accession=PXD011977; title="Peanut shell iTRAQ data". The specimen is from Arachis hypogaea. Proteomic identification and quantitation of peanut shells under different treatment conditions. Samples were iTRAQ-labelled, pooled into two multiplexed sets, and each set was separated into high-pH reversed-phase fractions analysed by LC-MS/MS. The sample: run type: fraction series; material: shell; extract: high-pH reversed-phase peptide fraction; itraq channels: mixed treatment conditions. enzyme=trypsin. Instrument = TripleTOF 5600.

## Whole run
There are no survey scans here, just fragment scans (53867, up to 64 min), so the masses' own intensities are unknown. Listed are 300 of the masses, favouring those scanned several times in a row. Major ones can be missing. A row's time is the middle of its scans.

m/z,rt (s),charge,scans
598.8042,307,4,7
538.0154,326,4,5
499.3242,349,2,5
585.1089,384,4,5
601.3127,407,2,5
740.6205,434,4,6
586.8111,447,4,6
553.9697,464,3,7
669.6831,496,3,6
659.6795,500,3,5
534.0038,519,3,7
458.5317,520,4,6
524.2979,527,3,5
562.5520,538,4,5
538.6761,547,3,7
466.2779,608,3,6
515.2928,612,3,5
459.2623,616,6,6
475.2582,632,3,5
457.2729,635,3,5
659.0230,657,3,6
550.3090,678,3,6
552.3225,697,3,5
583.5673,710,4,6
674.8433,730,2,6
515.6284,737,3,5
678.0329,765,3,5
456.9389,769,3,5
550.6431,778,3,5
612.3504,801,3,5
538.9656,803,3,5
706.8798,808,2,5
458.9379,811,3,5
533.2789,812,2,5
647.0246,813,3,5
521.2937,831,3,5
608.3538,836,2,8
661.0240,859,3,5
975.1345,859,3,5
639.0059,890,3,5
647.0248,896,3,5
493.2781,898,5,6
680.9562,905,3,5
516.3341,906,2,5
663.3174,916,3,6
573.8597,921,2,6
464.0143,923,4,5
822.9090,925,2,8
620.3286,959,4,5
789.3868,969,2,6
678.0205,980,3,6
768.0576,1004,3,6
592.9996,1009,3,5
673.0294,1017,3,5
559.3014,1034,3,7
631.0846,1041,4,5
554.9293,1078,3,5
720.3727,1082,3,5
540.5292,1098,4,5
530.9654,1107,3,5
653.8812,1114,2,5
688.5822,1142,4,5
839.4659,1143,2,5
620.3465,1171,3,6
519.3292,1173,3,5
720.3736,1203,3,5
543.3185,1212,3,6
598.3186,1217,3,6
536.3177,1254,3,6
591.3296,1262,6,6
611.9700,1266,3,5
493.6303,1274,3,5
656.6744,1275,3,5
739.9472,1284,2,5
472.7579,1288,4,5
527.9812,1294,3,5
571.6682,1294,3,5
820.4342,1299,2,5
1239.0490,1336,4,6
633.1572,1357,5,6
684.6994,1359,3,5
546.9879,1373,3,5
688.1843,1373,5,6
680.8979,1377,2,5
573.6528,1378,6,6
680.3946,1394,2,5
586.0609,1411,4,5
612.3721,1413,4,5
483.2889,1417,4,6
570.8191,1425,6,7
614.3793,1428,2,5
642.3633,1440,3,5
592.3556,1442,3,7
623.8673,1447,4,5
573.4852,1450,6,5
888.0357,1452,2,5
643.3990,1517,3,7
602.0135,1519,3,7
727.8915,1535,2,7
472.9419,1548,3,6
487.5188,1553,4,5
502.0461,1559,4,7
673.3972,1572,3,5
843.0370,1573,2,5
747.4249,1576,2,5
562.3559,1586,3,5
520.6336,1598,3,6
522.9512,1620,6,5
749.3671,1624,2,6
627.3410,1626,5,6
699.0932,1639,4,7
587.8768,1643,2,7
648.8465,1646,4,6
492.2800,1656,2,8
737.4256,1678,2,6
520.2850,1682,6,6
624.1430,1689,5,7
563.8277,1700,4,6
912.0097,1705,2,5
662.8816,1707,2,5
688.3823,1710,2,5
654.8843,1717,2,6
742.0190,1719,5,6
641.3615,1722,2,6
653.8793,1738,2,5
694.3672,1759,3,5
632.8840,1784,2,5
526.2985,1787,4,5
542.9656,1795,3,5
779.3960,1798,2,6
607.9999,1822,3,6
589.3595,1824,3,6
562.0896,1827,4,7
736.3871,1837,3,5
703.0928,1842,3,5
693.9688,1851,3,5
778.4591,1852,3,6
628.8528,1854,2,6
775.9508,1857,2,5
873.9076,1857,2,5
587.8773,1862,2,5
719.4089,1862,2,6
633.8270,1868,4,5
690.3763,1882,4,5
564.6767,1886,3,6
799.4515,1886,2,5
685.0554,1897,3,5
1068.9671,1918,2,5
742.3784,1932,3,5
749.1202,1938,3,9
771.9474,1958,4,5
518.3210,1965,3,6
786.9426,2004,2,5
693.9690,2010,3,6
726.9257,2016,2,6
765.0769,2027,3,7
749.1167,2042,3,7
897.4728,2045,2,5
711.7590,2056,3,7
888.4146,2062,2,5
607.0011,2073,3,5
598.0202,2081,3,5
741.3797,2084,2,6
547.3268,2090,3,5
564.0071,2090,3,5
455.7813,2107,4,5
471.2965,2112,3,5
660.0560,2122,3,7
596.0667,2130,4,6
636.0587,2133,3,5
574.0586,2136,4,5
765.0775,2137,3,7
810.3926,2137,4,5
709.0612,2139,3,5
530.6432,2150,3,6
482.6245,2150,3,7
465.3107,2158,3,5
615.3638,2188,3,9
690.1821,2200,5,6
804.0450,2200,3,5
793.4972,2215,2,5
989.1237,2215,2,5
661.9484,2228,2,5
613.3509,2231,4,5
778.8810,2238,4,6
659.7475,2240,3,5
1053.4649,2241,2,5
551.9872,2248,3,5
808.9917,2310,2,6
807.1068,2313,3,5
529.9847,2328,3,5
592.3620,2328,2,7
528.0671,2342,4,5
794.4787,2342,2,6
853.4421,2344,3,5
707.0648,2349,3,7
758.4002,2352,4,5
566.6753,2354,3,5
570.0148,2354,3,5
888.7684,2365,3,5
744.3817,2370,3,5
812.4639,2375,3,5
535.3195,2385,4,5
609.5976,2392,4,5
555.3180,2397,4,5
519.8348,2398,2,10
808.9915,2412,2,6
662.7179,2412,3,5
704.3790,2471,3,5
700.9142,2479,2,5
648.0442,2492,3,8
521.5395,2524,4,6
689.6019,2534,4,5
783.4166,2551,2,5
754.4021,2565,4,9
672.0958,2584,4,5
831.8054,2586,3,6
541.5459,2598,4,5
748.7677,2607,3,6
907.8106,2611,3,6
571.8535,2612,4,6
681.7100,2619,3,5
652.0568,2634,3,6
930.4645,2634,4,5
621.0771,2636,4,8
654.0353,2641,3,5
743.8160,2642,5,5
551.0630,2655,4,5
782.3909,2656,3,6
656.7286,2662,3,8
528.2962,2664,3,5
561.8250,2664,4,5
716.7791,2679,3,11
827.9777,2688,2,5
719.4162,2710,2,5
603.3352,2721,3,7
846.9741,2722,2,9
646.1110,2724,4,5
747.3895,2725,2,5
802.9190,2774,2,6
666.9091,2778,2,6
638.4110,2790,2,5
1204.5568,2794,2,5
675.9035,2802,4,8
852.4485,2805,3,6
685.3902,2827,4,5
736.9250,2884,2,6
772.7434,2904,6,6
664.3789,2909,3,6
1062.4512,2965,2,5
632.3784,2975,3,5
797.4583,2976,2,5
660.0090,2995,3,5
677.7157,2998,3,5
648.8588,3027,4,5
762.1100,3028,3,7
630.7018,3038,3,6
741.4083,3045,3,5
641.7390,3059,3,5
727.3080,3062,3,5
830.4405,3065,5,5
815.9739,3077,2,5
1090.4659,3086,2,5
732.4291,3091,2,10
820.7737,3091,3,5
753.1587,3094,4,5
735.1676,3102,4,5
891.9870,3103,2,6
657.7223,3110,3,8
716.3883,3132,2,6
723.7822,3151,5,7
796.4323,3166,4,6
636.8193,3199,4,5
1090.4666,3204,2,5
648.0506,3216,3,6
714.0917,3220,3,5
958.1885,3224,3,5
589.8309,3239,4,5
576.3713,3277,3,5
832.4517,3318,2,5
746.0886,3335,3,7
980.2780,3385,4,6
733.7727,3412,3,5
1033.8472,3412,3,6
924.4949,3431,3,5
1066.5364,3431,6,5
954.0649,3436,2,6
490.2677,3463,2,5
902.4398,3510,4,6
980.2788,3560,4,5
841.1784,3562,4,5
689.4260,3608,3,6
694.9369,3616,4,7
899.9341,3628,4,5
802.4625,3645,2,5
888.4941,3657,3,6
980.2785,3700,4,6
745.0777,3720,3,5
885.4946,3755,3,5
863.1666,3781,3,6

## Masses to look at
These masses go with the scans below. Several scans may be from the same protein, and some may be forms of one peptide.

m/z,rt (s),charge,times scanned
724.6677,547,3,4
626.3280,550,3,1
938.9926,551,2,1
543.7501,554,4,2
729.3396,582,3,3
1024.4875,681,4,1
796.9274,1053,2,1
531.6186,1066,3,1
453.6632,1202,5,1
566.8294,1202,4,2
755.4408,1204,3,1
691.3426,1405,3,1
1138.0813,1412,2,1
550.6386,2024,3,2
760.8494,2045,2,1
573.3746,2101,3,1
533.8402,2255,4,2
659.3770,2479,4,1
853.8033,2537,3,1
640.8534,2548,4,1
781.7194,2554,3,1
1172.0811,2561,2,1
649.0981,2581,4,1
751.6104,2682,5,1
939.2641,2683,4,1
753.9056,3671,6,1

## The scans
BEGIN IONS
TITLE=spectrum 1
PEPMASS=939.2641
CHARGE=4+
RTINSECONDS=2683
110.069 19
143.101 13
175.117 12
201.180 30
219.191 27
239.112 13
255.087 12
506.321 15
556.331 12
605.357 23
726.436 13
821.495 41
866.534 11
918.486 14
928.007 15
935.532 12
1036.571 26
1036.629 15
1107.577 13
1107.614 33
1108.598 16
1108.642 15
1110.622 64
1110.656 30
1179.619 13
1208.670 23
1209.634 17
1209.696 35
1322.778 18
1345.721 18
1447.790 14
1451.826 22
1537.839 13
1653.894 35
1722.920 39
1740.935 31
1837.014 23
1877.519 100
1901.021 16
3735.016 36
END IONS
Interpreted peaks:
* 175.12 = y1 +R
* 506.32 = y4 +LAF
* 935.53 = y8
* 1036.57 = y9 +T
* 1107.58 = y10 +A
* 1208.67 = y11 +T
* 1345.72 = y12 +H
* 1901.02 = y18
* 1108.60 = y21++ +DSL
* 1110.62 = b4
* 1209.70 = b5 +V
* 605.36 = b5++
* 1322.78 = b6 +I
* 1451.83 = b7 +E
* 1653.89 = b9 +SD
* 1740.94 = b10 +S
* 918.49 = y8-NH3
* 1722.92 = b10-H2O
* 1837.01 = b11-NH3
* 1877.52 = precursor++
* 110.07 = immonium H
Likeliest peptide: [iTRAQ8plex]-K[iTRAQ8plex]EEDVIESDSLIGQGVTHTATNPFALAFR
How sure: high

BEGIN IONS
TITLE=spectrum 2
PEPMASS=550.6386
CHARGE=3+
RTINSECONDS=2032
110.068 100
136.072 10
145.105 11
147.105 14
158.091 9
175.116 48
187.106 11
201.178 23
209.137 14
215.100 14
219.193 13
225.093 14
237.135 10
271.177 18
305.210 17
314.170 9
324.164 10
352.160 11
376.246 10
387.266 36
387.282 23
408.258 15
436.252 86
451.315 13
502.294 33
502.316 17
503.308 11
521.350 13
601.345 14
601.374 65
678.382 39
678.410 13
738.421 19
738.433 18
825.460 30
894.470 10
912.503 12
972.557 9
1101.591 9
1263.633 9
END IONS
Interpreted peaks:
* 175.12 = y1 +R
* 387.27 = y3 +VL
* 502.29 = y4 +D
* 601.37 = y5 +V
* 738.42 = y6 +H
* 436.25 = b1 +[iTRAQ8plex]-M
* 678.38 = b3 +LE
* 825.46 = b4 +F
* 1263.63 = b8
* 158.09 = y1-NH3
* 271.18 = y2-NH3
* 894.47 = b5-H2O
* 408.26 = a1
* 521.35 = a2
* 187.11 = int VD-CO
* 215.10 = int VD
* 237.14 = int HV
* 314.17 = int VDV
* 324.16 = int SHV
* 352.16 = int HVD
* 305.21 = cleaved tag
Likeliest peptide: [iTRAQ8plex]-MLEFSHVDVLR
How sure: very high

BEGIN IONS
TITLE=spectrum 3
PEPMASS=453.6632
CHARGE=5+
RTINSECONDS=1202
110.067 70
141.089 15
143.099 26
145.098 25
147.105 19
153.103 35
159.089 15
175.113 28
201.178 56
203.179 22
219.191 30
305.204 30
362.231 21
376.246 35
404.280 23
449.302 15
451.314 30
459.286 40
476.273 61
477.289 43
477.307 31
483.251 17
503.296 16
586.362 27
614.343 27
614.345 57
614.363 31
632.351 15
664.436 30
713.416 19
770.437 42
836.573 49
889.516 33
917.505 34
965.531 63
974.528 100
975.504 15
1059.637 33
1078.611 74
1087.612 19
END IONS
Interpreted peaks:
* 664.44 = y3 +GK[iTRAQ8plex]R
* 965.53 = y6 +GED
* 1078.61 = y7 +L
* 376.25 = b1 +[iTRAQ8plex]-A
* 477.29 = b2 +T
* 614.36 = b3 +H
* 713.42 = b4 +V
* 770.44 = b5 +G
* 917.51 = b6 +F
* 974.53 = b7 +G
* 1087.61 = b8 +L
* 459.29 = b2-H2O
* 449.30 = a2
* 586.36 = a3
* 889.52 = a6
Likeliest peptide: [iTRAQ8plex]-ATHVGFGLVLGEDGK[iTRAQ8plex]R
How sure: very high

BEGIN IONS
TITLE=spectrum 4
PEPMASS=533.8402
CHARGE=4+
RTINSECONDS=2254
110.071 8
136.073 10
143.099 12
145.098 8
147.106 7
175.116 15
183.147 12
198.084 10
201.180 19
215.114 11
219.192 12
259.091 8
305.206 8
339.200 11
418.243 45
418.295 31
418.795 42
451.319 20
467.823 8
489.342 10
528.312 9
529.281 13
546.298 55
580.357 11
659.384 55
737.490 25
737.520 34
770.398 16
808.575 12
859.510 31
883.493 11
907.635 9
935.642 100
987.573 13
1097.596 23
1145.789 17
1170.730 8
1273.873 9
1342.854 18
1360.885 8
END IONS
Interpreted peaks:
* 175.12 = y1 +R
* 418.24 = y4 +SVG
* 546.30 = y5 +Q
* 659.38 = y6 +L
* 859.51 = y8 +SL
* 987.57 = y9 +Q
* 737.52 = b1 +[iTRAQ8plex]-K[iTRAQ8plex]
* 418.80 = b2++ +V
* 935.64 = b3 +V
* 1145.79 = b5 +PI
* 1360.89 = b7 +QS
* 737.49 = b8++ +L
* 215.11 = y2-NH3
* 529.28 = y5-NH3
* 1342.85 = b7-H2O
* 808.58 = a2
Likeliest peptide: [iTRAQ8plex]-K[iTRAQ8plex]VVPIQSLLQSVGR
How sure: very high

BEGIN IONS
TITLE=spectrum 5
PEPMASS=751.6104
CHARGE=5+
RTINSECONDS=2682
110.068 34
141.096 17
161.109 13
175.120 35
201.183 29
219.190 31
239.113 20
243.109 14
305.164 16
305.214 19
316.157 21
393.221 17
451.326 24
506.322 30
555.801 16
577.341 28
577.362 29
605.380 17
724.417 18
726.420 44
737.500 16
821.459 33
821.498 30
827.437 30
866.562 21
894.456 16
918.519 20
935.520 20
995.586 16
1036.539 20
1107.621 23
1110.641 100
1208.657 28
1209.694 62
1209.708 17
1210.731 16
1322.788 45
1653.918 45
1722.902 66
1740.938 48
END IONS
The same neutral mass as scan 1, at another charge and at about the same time. The peaks in common include that scan's b4, b5, b6, b10, y1, y8 and y11.
Interpreted peaks:
* 175.12 = y1 +R
* 393.22 = y3 +AF
* 577.34 = y5 +AL
* 724.42 = y6 +F
* 821.46 = y7 +P
* 935.52 = y8 +N
* 1036.54 = y9 +T
* 1208.66 = y11 +TA
* 894.46 = y17++
* 737.50 = b1 +[iTRAQ8plex]-K[iTRAQ8plex]
* 866.56 = b2 +E
* 995.59 = b3 +E
* 1110.64 = b4 +D
* 1209.69 = b5 +V
* 1322.79 = b6 +I
* 726.42 = b7++ +E
* 827.44 = b9++ +SD
* 1740.94 = b10 +S
* 305.16 = y2-NH3
* 1722.90 = b10-H2O
* 239.11 = int TH
* 243.11 = int GQG
* 305.21 = cleaved tag
Likeliest peptide: [iTRAQ8plex]-K[iTRAQ8plex]EEDVIESDSLIGQGVTHTATNPFALAFR
How sure: very high

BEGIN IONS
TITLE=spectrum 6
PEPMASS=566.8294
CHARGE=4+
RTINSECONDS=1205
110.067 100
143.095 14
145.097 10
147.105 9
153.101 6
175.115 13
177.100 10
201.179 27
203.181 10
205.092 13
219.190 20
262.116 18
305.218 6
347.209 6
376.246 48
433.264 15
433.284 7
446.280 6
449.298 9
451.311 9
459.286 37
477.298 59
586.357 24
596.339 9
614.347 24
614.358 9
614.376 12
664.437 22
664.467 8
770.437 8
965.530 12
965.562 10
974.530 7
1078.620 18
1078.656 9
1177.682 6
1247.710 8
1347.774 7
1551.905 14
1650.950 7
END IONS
Same neutral mass as scan 3, in a different charge state and at about the same time. Shared peaks include scan 3's b1, b2, b3, b5, b7, y3, y6 and y7.
Interpreted peaks:
* 664.44 = y3 +GK[iTRAQ8plex]R
* 965.53 = y6 +GED
* 1078.62 = y7 +L
* 1177.68 = y8 +V
* 1347.77 = y10 +GL
* 1551.91 = y12 +GF
* 1650.95 = y13 +V
* 376.25 = b1 +[iTRAQ8plex]-A
* 477.30 = b2 +T
* 614.36 = b3 +H
* 770.44 = b5 +VG
* 974.53 = b7 +FG
* 459.29 = b2-H2O
* 596.34 = b3-H2O
* 449.30 = a2
* 586.36 = a3
* 262.12 = int GFG
Likeliest peptide: [iTRAQ8plex]-ATHVGFGLVLGEDGK[iTRAQ8plex]R
How sure: very high

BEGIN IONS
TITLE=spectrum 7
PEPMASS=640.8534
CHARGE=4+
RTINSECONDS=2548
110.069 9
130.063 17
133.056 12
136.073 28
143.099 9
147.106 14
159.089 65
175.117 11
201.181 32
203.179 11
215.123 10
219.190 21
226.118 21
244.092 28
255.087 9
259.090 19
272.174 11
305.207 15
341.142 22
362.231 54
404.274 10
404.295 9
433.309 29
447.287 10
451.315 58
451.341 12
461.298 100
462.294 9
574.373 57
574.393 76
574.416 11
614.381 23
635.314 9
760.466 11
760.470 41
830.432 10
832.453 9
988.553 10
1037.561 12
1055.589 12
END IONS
Interpreted peaks:
* 451.32 = y1 +K[iTRAQ8plex]
* 614.38 = y2 +Y
* 1055.59 = y6
* 362.23 = b1 +[iTRAQ8plex]-G
* 461.30 = b2 +V
* 574.39 = b3 +I
* 760.47 = b4 +W
* 1037.56 = y6-H2O
* 433.31 = a2
* 226.12 = int PQ
* 244.09 = int DQ
* 341.14 = int PQD
* 136.07 = immonium Y
Likeliest peptide: [iTRAQ8plex]-GVIWLDQVSAMPQDTYK[iTRAQ8plex] via the M+1 peak
How sure: moderate

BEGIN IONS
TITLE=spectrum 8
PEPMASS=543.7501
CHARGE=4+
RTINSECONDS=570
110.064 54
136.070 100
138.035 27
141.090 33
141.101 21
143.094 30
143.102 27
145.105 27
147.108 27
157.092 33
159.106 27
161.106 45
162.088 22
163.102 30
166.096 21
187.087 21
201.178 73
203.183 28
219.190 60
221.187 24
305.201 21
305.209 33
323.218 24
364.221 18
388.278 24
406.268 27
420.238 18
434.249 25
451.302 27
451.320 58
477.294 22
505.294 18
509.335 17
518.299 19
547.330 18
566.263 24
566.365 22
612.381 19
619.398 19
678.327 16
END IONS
Interpreted peaks:
* 566.26 = y6
* 406.27 = b1 +[iTRAQ8plex]-T
* 477.29 = b2 +A
Likeliest peptide: [iTRAQ8plex]-TAYSSDEPSSGGYGGGYGR
How sure: low

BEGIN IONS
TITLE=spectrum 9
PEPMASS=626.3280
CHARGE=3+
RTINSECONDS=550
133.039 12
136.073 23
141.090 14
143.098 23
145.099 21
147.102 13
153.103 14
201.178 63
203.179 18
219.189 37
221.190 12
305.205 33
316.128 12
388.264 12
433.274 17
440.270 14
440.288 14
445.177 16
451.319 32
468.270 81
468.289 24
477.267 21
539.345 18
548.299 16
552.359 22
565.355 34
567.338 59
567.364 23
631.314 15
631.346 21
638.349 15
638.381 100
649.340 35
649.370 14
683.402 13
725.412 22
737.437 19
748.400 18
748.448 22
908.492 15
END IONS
Interpreted peaks:
* 451.32 = y1 +K[iTRAQ8plex]
* 565.36 = y2 +N
* 468.27 = b1 +[iTRAQ8plex]-Y
* 567.34 = b2 +V
* 638.38 = b3 +A
* 737.44 = b4 +V
* 908.49 = b6 +GN
* 440.29 = a1
* 539.35 = a2
* 136.07 = immonium Y
Likeliest peptide: [iTRAQ8plex]-YVAVGNEDC[Carbamidomethyl]NK[iTRAQ8plex]
How sure: very high

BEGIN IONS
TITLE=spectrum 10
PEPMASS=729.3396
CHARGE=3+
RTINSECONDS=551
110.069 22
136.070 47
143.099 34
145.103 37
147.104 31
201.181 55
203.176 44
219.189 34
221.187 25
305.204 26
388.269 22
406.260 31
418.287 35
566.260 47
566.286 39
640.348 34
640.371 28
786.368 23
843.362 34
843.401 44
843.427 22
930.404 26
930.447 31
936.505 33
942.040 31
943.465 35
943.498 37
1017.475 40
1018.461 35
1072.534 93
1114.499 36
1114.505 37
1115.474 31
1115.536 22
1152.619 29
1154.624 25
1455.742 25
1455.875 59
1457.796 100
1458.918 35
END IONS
Interpreted peaks:
* 566.26 = y6
* 786.37 = y8 +GY
* 843.36 = y9 +G
* 930.40 = y10 +S
* 1114.50 = y12 +PS
* 406.26 = b1 +[iTRAQ8plex]-T
* 640.37 = b3 +AY
* 943.47 = b6 +STD
Likeliest peptide: [iTRAQ8plex]-TAYSTDEPSSGGYGGGYGR
How sure: high

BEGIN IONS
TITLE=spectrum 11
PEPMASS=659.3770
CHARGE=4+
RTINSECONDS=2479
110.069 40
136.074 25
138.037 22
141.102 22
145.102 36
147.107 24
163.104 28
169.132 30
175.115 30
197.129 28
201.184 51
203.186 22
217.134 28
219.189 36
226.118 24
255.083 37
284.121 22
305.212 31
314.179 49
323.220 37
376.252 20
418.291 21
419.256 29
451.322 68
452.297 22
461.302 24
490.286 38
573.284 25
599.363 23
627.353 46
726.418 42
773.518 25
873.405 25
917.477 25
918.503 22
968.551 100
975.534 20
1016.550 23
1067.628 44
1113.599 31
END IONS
Interpreted peaks:
* 917.48 = y8
* 1016.55 = y9 +V
* 1113.60 = y10 +P
* 376.25 = b1 +[iTRAQ8plex]-A
* 490.29 = b3 +GG
* 627.35 = b4 +H
* 314.18 = b4++
* 726.42 = b5 +V
* 968.55 = b7 +IE
* 1067.63 = b8 +V
* 599.36 = a4
* 110.07 = immonium H
* 305.21 = cleaved tag
Likeliest peptide: [iTRAQ8plex]-AGGHVIEVPLPFPVASNEEIVR
How sure: high

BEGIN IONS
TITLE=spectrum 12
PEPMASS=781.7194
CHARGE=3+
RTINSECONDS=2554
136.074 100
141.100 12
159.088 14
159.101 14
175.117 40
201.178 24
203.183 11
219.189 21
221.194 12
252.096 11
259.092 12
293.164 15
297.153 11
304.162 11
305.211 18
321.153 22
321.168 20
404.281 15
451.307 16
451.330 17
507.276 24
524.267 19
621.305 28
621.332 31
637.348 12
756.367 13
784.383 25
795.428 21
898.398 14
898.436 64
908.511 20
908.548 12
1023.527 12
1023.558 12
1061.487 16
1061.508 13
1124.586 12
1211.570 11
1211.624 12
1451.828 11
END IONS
Interpreted peaks:
* 175.12 = y1 +R
* 524.27 = y3 +WY
* 637.35 = y4 +L
* 795.43 = y6 +SA
* 908.51 = y7 +L
* 1023.53 = y8 +D
* 1124.59 = y9 +T
* 1211.62 = y10 +S
* 507.28 = b2 +[iTRAQ8plex]-SD
* 621.31 = b4 +GG
* 784.38 = b5 +Y
* 898.44 = b6 +N
* 1061.49 = b7 +Y
* 321.15 = y2-NH3
* 136.07 = immonium Y
Likeliest peptide: [iTRAQ8plex]-SDGGYNYASTDLSALWYR
How sure: very high

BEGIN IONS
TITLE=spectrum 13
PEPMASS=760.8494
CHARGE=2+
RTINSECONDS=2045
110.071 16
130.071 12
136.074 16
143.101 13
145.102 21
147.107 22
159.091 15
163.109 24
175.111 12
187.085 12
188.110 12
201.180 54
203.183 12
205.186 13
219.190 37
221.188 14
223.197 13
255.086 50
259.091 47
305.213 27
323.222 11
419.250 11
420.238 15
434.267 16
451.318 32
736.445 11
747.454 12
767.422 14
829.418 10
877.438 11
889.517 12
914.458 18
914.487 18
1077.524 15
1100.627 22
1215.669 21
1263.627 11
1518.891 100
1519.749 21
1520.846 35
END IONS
Interpreted peaks: none
Likeliest peptide: unknown

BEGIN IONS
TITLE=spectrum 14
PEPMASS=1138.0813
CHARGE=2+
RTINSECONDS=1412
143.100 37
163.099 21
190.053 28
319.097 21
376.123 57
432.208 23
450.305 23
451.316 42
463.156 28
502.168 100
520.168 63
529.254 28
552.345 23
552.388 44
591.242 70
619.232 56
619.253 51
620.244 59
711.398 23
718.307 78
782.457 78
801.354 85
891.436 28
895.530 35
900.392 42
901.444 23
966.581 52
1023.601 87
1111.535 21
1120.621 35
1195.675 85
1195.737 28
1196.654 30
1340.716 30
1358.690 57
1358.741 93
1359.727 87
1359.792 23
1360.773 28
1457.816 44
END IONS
Interpreted peaks:
* 451.32 = y1 +K[iTRAQ8plex]
* 782.46 = y4 +TET
* 895.53 = y5 +I
* 966.58 = y6 +A
* 1023.60 = y7 +G
* 190.05 = b1 +[Acetyl]-M[Oxidation]
* 319.10 = b2 +E
* 376.12 = b3 +G
* 463.16 = b4 +S
* 520.17 = b5 +G
* 619.23 = b6 +V
* 718.31 = b7 +V
* 1120.62 = y8-NH3
* 1340.72 = y10-NH3
* 502.17 = b5-H2O
* 801.35 = b8-H2O
* 591.24 = a6
Likeliest peptide: [Acetyl]-M[Oxidation]EGSGVVTVYGNGAITETK[iTRAQ8plex]
How sure: very high

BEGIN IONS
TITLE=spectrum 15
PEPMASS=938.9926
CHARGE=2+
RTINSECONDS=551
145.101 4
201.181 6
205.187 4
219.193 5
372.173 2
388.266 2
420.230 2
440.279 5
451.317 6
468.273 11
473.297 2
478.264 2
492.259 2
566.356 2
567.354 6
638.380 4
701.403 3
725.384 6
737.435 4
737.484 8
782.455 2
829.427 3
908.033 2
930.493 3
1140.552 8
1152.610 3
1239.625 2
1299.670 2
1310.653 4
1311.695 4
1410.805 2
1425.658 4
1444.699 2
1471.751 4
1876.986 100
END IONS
Same neutral mass as scan 9, at another charge and at about the same time. Recurring here: that scan's b1, b3, b4 and y1.
Interpreted peaks:
* 451.32 = y1 +K[iTRAQ8plex]
* 725.38 = y3 +C[Carbamidomethyl]N
* 1310.65 = y9
* 468.27 = b1 +[iTRAQ8plex]-Y
* 567.35 = b2 +V
* 638.38 = b3 +A
* 737.44 = b4 +V
* 440.28 = a1
Likeliest peptide: [iTRAQ8plex]-YVAVGNEDC[Carbamidomethyl]NK[iTRAQ8plex]
How sure: very high

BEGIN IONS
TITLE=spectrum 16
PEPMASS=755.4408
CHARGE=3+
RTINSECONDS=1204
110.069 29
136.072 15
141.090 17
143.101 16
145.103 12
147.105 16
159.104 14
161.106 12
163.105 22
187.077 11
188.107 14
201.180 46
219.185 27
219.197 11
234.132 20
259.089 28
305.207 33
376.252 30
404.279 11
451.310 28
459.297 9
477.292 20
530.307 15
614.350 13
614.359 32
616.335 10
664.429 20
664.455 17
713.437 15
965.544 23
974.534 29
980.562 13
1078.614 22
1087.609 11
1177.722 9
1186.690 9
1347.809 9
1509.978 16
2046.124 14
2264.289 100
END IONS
The same neutral mass as scan 6, in a different charge state and at about the same time. The peaks in common include that scan's b1, b2, b3, b7, y3, y6 and y7.
Interpreted peaks:
* 664.43 = y3 +GK[iTRAQ8plex]R
* 965.54 = y6 +GED
* 1078.61 = y7 +L
* 1347.81 = y10 +GLV
* 376.25 = b1 +[iTRAQ8plex]-A
* 477.29 = b2 +T
* 614.36 = b3 +H
* 713.44 = b4 +V
* 974.53 = b7 +GFG
* 1087.61 = b8 +L
* 1186.69 = b9 +V
* 2264.29 = precursor
* 110.07 = immonium H
Likeliest peptide: [iTRAQ8plex]-ATHVGFGLVLGEDGK[iTRAQ8plex]R
How sure: very high

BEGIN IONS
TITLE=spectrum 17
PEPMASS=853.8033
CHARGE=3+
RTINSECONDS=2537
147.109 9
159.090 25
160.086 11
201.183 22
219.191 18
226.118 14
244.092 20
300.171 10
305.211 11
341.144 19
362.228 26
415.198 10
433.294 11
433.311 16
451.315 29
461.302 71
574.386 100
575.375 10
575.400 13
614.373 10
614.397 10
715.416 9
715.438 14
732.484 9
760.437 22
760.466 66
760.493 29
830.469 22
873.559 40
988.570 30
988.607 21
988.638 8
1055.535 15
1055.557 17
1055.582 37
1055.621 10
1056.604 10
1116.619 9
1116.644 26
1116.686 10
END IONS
Interpreted peaks:
* 451.32 = y1 +K[iTRAQ8plex]
* 614.37 = y2 +Y
* 715.44 = y3 +T
* 830.47 = y4 +D
* 1055.56 = y6 +PQ
* 362.23 = b1 +[iTRAQ8plex]-G
* 461.30 = b2 +V
* 574.39 = b3 +I
* 760.47 = b4 +W
* 873.56 = b5 +L
* 988.57 = b6 +D
* 1116.64 = b7 +Q
* 433.31 = a2
* 226.12 = int PQ
* 244.09 = int DQ
* 300.17 = int IW
* 341.14 = int PQD
* 415.20 = int WLD
* 159.09 = immonium W
* 305.21 = cleaved tag
Likeliest peptide: [iTRAQ8plex]-GVIWLDQVSAMPQDTYK[iTRAQ8plex]
How sure: very high

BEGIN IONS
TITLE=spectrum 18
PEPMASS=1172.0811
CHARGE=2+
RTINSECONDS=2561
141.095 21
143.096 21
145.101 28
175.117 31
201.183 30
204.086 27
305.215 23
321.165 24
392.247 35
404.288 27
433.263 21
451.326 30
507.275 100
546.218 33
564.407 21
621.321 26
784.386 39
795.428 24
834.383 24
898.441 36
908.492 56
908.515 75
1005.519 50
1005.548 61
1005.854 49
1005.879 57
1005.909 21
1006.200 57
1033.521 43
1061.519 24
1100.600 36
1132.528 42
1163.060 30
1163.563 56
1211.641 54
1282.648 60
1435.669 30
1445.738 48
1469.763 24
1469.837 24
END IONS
Same neutral mass as scan 12, in a different charge state and at about the same time. The peaks in common include scan 12's b2, b5, b6, y1, y6 and y7.
Interpreted peaks:
* 175.12 = y1 +R
* 795.43 = y6
* 908.49 = y7 +L
* 1282.65 = y11
* 1445.74 = y12 +Y
* 392.25 = b1 +[iTRAQ8plex]-S
* 507.28 = b2 +D
* 621.32 = b4 +GG
* 784.39 = b5 +Y
* 898.44 = b6 +N
* 1132.53 = b8 +YA
* 1005.52 = y8-H2O
* 1163.06 = precursor-H2O++
* 1163.56 = precursor-NH3++
* 305.22 = cleaved tag
Likeliest peptide: [iTRAQ8plex]-SDGGYNYASTDLSALWYR
How sure: very high

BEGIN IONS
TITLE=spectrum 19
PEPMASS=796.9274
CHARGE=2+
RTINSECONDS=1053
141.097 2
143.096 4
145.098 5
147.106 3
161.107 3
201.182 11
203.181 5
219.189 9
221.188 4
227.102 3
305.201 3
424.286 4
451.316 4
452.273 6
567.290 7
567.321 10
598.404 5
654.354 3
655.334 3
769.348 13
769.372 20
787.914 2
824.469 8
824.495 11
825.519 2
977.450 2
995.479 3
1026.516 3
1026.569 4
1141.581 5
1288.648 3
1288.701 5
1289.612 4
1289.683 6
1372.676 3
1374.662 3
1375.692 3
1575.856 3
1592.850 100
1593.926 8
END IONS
Interpreted peaks:
* 451.32 = y1 +K[iTRAQ8plex]
* 824.47 = y4 +PEF
* 1141.58 = y7 +DSD
* 452.27 = b1 +[iTRAQ8plex]-F
* 769.37 = b4 +DSD
* 995.48 = b6 +PE
* 977.45 = b6-H2O
* 424.29 = a1
* 787.91 = precursor-H2O++
* 1592.85 = precursor
Likeliest peptide: [iTRAQ8plex]-FDSDPEFK[iTRAQ8plex]
How sure: high

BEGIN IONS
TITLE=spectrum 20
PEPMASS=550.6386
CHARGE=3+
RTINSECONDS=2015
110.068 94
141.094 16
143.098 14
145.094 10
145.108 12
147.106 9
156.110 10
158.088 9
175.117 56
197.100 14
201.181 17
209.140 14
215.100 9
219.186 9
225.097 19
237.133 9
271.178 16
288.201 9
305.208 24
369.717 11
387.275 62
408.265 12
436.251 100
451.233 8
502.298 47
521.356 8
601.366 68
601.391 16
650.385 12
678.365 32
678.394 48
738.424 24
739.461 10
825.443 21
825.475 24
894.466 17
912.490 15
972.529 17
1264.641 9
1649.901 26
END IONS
Same precursor as scan 2 and at about the same time. Recurring here: scan 2's b1, b4, y1, y3, y4, y5 and y6.
Interpreted peaks:
* 175.12 = y1 +R
* 288.20 = y2 +L
* 387.28 = y3 +V
* 502.30 = y4 +D
* 601.37 = y5 +V
* 738.42 = y6 +H
* 369.72 = y6++
* 972.53 = y8 +FS
* 436.25 = b1 +[iTRAQ8plex]-M
* 825.44 = b4 +LEF
* 912.49 = b5 +S
* 271.18 = y2-NH3
* 894.47 = b5-H2O
* 408.27 = a1
* 650.39 = a3
* 1649.90 = precursor
* 209.14 = int HV-CO
* 225.10 = int SH
* 237.13 = int HV
* 451.23 = int HVDV
Likeliest peptide: [iTRAQ8plex]-MLEFSHVDVLR
How sure: very high

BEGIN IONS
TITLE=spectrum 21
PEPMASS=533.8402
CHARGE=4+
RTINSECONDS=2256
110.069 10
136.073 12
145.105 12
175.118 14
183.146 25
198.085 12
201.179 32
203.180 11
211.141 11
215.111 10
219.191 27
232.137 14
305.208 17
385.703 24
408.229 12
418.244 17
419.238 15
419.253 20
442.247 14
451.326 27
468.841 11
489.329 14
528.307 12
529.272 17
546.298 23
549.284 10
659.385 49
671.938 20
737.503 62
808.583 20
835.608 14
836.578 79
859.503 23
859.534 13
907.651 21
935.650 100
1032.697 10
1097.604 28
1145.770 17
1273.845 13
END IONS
The same precursor as scan 4 and at about the same time. Shared peaks include that scan's b1, b3, b5, y1, y4, y5, y6 and y8.
Interpreted peaks:
* 175.12 = y1 +R
* 232.14 = y2 +G
* 418.24 = y4 +SV
* 546.30 = y5 +Q
* 659.39 = y6 +L
* 859.50 = y8 +SL
* 737.50 = b1 +[iTRAQ8plex]-K[iTRAQ8plex]
* 836.58 = b2 +V
* 935.65 = b3 +V
* 1032.70 = b4 +P
* 1145.77 = b5 +I
* 1273.85 = b6 +Q
* 215.11 = y2-NH3
* 529.27 = y5-NH3
* 671.94 = b7-H2O++
* 808.58 = a2
* 907.65 = a3
Likeliest peptide: [iTRAQ8plex]-K[iTRAQ8plex]VVPIQSLLQSVGR
How sure: very high

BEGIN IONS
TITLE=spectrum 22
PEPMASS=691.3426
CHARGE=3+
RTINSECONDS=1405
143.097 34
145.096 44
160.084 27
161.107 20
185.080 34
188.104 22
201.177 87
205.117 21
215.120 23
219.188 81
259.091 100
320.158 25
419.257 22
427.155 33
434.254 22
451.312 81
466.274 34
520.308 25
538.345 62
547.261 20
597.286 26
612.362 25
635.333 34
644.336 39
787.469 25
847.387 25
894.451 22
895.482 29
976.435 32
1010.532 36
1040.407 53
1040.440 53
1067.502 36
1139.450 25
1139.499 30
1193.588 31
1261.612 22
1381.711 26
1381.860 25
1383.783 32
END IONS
Interpreted peaks:
* 451.31 = y1 +K[iTRAQ8plex]
* 538.35 = y2 +S
* 419.26 = b1 +[iTRAQ8plex]-N
* 1040.41 = b6
* 1139.50 = b7 +V
Likeliest peptide: [iTRAQ8plex]-NM[Oxidation]DDDEVFTFSK[iTRAQ8plex]
How sure: high

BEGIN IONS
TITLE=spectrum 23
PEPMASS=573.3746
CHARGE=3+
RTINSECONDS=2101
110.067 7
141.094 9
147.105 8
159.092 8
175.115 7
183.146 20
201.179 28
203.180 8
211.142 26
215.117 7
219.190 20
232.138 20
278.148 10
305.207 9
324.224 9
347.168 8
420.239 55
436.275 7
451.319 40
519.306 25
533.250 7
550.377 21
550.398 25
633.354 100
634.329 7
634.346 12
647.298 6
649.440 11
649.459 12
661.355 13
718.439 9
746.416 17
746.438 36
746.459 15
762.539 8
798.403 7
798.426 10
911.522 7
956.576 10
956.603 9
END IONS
Interpreted peaks:
* 451.32 = y1 +K[iTRAQ8plex]
* 550.38 = y2 +V
* 649.46 = y3 +V
* 762.54 = y4 +I
* 420.24 = b1 +[iTRAQ8plex]-D
* 519.31 = b2 +V
* 633.35 = b3 +N
* 746.44 = b4 +I
* 956.58 = b6 +PL
* 718.44 = a4
Likeliest peptide: [iTRAQ8plex]-DVNIPLIVVK[iTRAQ8plex]
How sure: very high

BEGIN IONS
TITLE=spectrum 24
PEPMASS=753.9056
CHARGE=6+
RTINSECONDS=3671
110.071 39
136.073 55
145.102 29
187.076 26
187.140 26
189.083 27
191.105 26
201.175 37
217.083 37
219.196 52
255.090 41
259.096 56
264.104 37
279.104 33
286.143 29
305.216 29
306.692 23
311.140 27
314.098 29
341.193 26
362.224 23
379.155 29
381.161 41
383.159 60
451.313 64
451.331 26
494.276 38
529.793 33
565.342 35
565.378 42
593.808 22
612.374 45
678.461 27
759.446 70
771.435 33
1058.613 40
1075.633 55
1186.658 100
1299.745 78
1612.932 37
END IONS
Interpreted peaks:
* 451.31 = y1 +K[iTRAQ8plex]
* 612.37 = b3 +[iTRAQ8plex]-IGH
* 306.69 = b3++
* 759.45 = b4 +F
* 494.28 = b6++ +VE
* 1058.61 = b7 +A
* 529.79 = b7++
* 1186.66 = b8 +Q
* 1299.75 = b9 +I
* 771.44 = b11++ +LE
* 110.07 = immonium H
* 136.07 = immonium Y
Likeliest peptide: [iTRAQ8plex]-IGHFVEAQILEAIGIDYVDESEVLTLADEDNHINK[iTRAQ8plex]
How sure: low

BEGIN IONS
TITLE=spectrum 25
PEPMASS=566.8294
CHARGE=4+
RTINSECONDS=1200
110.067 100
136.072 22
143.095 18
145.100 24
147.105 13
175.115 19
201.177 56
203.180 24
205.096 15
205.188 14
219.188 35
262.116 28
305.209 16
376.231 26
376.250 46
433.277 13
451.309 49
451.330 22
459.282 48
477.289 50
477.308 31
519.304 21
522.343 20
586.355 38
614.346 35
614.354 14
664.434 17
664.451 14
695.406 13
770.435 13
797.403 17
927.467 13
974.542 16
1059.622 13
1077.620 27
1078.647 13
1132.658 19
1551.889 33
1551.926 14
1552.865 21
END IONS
Same precursor as scan 6 and at about the same time. Shared peaks include scan 6's b1, b2, b3, b5, b7, y3 and y12.
Interpreted peaks:
* 664.43 = y3 +GK[iTRAQ8plex]R
* 1551.89 = y12
* 376.25 = b1 +[iTRAQ8plex]-A
* 477.29 = b2 +T
* 614.35 = b3 +H
* 770.44 = b5 +VG
* 974.54 = b7 +FG
* 459.28 = b2-H2O
* 695.41 = b4-H2O
* 586.36 = a3
* 262.12 = int GFG
Likeliest peptide: [iTRAQ8plex]-ATHVGFGLVLGEDGK[iTRAQ8plex]R
How sure: high

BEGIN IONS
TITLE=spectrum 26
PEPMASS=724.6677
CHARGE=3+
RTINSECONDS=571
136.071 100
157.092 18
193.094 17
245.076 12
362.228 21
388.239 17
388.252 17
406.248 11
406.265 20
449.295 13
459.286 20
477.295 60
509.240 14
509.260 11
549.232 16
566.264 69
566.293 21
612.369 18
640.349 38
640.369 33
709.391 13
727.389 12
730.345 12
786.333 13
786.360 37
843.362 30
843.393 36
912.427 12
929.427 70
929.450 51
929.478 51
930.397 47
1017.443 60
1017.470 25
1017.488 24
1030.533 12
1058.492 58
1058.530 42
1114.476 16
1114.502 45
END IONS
Interpreted peaks:
* 509.24 = y5
* 566.26 = y6 +G
* 786.36 = y8 +GY
* 843.36 = y9 +G
* 930.40 = y10 +S
* 1017.44 = y11 +S
* 1114.50 = y12 +P
* 406.27 = b1 +[iTRAQ8plex]-T
* 477.30 = b2 +A
* 640.37 = b3 +Y
* 727.39 = b4 +S
* 929.45 = b6 +SD
* 1058.49 = b7 +E
* 549.23 = y6-NH3
* 459.29 = b2-H2O
* 709.39 = b4-H2O
* 449.30 = a2
* 612.37 = a3
* 245.08 = int DE
Likeliest peptide: [iTRAQ8plex]-TAYSSDEPSSGGYGGGYGR
How sure: very high

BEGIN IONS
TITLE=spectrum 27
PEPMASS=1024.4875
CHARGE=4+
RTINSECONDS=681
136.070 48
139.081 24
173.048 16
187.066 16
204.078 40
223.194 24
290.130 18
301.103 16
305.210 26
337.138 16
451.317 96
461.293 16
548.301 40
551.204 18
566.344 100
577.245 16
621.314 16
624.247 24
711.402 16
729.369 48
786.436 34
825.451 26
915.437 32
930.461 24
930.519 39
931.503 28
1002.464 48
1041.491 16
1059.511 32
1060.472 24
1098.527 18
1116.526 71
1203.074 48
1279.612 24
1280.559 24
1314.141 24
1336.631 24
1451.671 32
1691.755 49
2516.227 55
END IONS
Interpreted peaks:
* 451.32 = y1 +K[iTRAQ8plex]
* 566.34 = y2 +N[Deamidated]
* 786.44 = y4 +GY
* 1279.61 = y9
* 1336.63 = y10 +G
* 1691.76 = y15
* 2516.23 = y20
* 729.37 = b4
* 915.44 = b6 +GE
* 1002.46 = b7 +S
* 1059.51 = b8 +G
* 1116.53 = b9 +G
* 711.40 = y3-H2O
* 1098.53 = y8-H2O
* 1314.14 = y21-NH3++
* 548.30 = b3-H2O
* 1041.49 = b8-H2O
* 305.21 = cleaved tag
Likeliest peptide: [iTRAQ8plex]-SSSYGESGGYGDQGGYDK[iTRAQ8plex]PSGGGGYGESGGYN[Deamidated]K[iTRAQ8plex]
How sure: high

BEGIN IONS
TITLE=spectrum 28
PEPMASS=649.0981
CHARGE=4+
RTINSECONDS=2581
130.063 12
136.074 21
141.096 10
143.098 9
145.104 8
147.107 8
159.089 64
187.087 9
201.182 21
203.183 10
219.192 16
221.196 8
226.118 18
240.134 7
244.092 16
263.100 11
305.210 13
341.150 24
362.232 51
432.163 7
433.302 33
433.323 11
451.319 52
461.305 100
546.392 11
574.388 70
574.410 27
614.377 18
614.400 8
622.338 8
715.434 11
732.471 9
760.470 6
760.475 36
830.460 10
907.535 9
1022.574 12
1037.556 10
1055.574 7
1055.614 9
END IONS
Interpreted peaks:
* 451.32 = y1 +K[iTRAQ8plex]
* 614.38 = y2 +Y
* 715.43 = y3 +T
* 830.46 = y4 +D
* 1055.57 = y6 +PQ
* 362.23 = b1 +[iTRAQ8plex]-G
* 461.31 = b2 +V
* 574.39 = b3 +I
* 760.47 = b4 +W
* 907.54 = b5 +F
* 1022.57 = b6 +D
* 1037.56 = y6-H2O
* 433.30 = a2
* 546.39 = a3
* 732.47 = a4
* 226.12 = int PQ
* 244.09 = int DQ
* 341.15 = int PQD
* 136.07 = immonium Y
* 159.09 = immonium W
Likeliest peptide: [iTRAQ8plex]-GVIWFDQVSAMPQDTYK[iTRAQ8plex]
How sure: very high

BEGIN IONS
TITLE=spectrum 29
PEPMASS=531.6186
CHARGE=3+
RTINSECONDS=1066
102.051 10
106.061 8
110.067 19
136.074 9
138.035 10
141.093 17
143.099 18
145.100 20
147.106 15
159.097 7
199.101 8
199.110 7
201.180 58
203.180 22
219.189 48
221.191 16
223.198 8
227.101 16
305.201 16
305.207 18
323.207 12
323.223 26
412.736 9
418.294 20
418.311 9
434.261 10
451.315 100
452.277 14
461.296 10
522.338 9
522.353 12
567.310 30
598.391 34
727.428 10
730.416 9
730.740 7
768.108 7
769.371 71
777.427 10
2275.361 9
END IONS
The same neutral mass as scan 19, in a different charge state and at about the same time. Recurring here: scan 19's b1, b4 and y1.
Interpreted peaks:
* 451.32 = y1 +K[iTRAQ8plex]
* 598.39 = y2 +F
* 727.43 = y3 +E
* 452.28 = b1 +[iTRAQ8plex]-F
* 567.31 = b2 +D
* 769.37 = b4 +SD
Likeliest peptide: [iTRAQ8plex]-FDSDPEFK[iTRAQ8plex]
How sure: very high

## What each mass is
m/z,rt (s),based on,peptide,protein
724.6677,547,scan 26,[iTRAQ8plex]-TAYSSDEPSSGGYGGGYGR,a variant or close relative of Abscisic stress-ripening protein (A0A444XUG3)
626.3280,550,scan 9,[iTRAQ8plex]-YVAVGNEDC[Carbamidomethyl]NK[iTRAQ8plex],non-reducing end alpha-L-arabinofuranosidase (A0A445CRN7)
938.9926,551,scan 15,[iTRAQ8plex]-YVAVGNEDC[Carbamidomethyl]NK[iTRAQ8plex],non-reducing end alpha-L-arabinofuranosidase (A0A445CRN7)
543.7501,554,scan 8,[iTRAQ8plex]-TAYSSDEPSSGGYGGGYGR (uncertain),"a variant or close relative of Abscisic stress-ripening protein (A0A444XUG3), if the peptide is right"
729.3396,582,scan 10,[iTRAQ8plex]-TAYSTDEPSSGGYGGGYGR,Abscisic stress-ripening protein (A0A444XUG3)
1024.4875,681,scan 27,[iTRAQ8plex]-SSSYGESGGYGDQGGYDK[iTRAQ8plex]PSGGGGYGESGGYN[Deamidated]K[iTRAQ8plex],Abscisic stress-ripening protein (A0A444XUG3)
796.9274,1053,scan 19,[iTRAQ8plex]-FDSDPEFK[iTRAQ8plex],arginine--tRNA ligase (A0A444YC37)
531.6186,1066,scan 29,[iTRAQ8plex]-FDSDPEFK[iTRAQ8plex],arginine--tRNA ligase (A0A444YC37)
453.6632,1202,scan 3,[iTRAQ8plex]-ATHVGFGLVLGEDGK[iTRAQ8plex]R,arginine--tRNA ligase (A0A444YC37)
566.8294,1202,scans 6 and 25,[iTRAQ8plex]-ATHVGFGLVLGEDGK[iTRAQ8plex]R,arginine--tRNA ligase (A0A444YC37)
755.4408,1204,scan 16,[iTRAQ8plex]-ATHVGFGLVLGEDGK[iTRAQ8plex]R,arginine--tRNA ligase (A0A444YC37)
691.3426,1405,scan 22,[iTRAQ8plex]-NM[Oxidation]DDDEVFTFSK[iTRAQ8plex],pyridoxal 5'-phosphate synthase (glutamine hydrolyzing) (A0A444WX78)
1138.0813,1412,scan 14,[Acetyl]-M[Oxidation]EGSGVVTVYGNGAITETK[iTRAQ8plex],pyridoxal 5'-phosphate synthase (glutamine hydrolyzing) (A0A444WX78)
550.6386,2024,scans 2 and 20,[iTRAQ8plex]-MLEFSHVDVLR,arginine--tRNA ligase (A0A444YC37)
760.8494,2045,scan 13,no label,-
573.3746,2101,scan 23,[iTRAQ8plex]-DVNIPLIVVK[iTRAQ8plex],arginine--tRNA ligase (A0A444YC37)
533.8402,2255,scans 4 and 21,[iTRAQ8plex]-K[iTRAQ8plex]VVPIQSLLQSVGR,non-reducing end alpha-L-arabinofuranosidase (A0A445CRN7)
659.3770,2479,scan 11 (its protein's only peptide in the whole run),[iTRAQ8plex]-AGGHVIEVPLPFPVASNEEIVR,Aminotransferase class V domain-containing protein (A0A444YJG9) (rests on one peptide)
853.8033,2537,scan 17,[iTRAQ8plex]-GVIWLDQVSAMPQDTYK[iTRAQ8plex],non-reducing end alpha-L-arabinofuranosidase (A0A445CRN7)
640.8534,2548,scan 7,[iTRAQ8plex]-GVIWLDQVSAMPQDTYK[iTRAQ8plex] via the M+1 peak (uncertain),"non-reducing end alpha-L-arabinofuranosidase (A0A445CRN7), if the peptide is right"
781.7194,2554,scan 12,[iTRAQ8plex]-SDGGYNYASTDLSALWYR,arginine--tRNA ligase (A0A444YC37)
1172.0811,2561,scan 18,[iTRAQ8plex]-SDGGYNYASTDLSALWYR,arginine--tRNA ligase (A0A444YC37)
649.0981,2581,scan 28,[iTRAQ8plex]-GVIWFDQVSAMPQDTYK[iTRAQ8plex],a variant or close relative of non-reducing end alpha-L-arabinofuranosidase (A0A445CRN7)
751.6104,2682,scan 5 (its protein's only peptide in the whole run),[iTRAQ8plex]-K[iTRAQ8plex]EEDVIESDSLIGQGVTHTATNPFALAFR,EFTS (rests on one peptide)
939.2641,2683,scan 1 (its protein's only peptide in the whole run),[iTRAQ8plex]-K[iTRAQ8plex]EEDVIESDSLIGQGVTHTATNPFALAFR,EFTS (rests on one peptide)
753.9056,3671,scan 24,[iTRAQ8plex]-IGHFVEAQILEAIGIDYVDESEVLTLADEDNHINK[iTRAQ8plex] (uncertain),"pyridoxal 5'-phosphate synthase (glutamine hydrolyzing) (A0A444WX78), if the peptide is right"

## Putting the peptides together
- Scans 2, 3, 6, 12, 16, 18, 19, 20, 23, 25 and 29: 5 peptides of arginine--tRNA ligase (Ahy_B07g087421, A0A444YC37). These scans cover residues 218-228, 275-282, 363-390 and 434-449 of its 648 residues.
- Scans 4, 9, 15, 17, 21 and 28: 4 peptides of non-reducing end alpha-L-arabinofuranosidase (Ahy_A06g028806, A0A445CRN7) or of its close relatives. Scan 7 may belong here too.
- Scans 10, 26 and 27: 3 peptides of Abscisic stress-ripening protein (Ahy_B09g099345, A0A444XUG3) or of its close relatives. Scan 8 may belong here too.
- Scans 14 and 22: 2 peptides of pyridoxal 5'-phosphate synthase (glutamine hydrolyzing) (Ahy_A10g051260, A0A444WX78). These scans cover residues 1-19 and 192-203 of its 309 residues. Scan 24 may belong here too.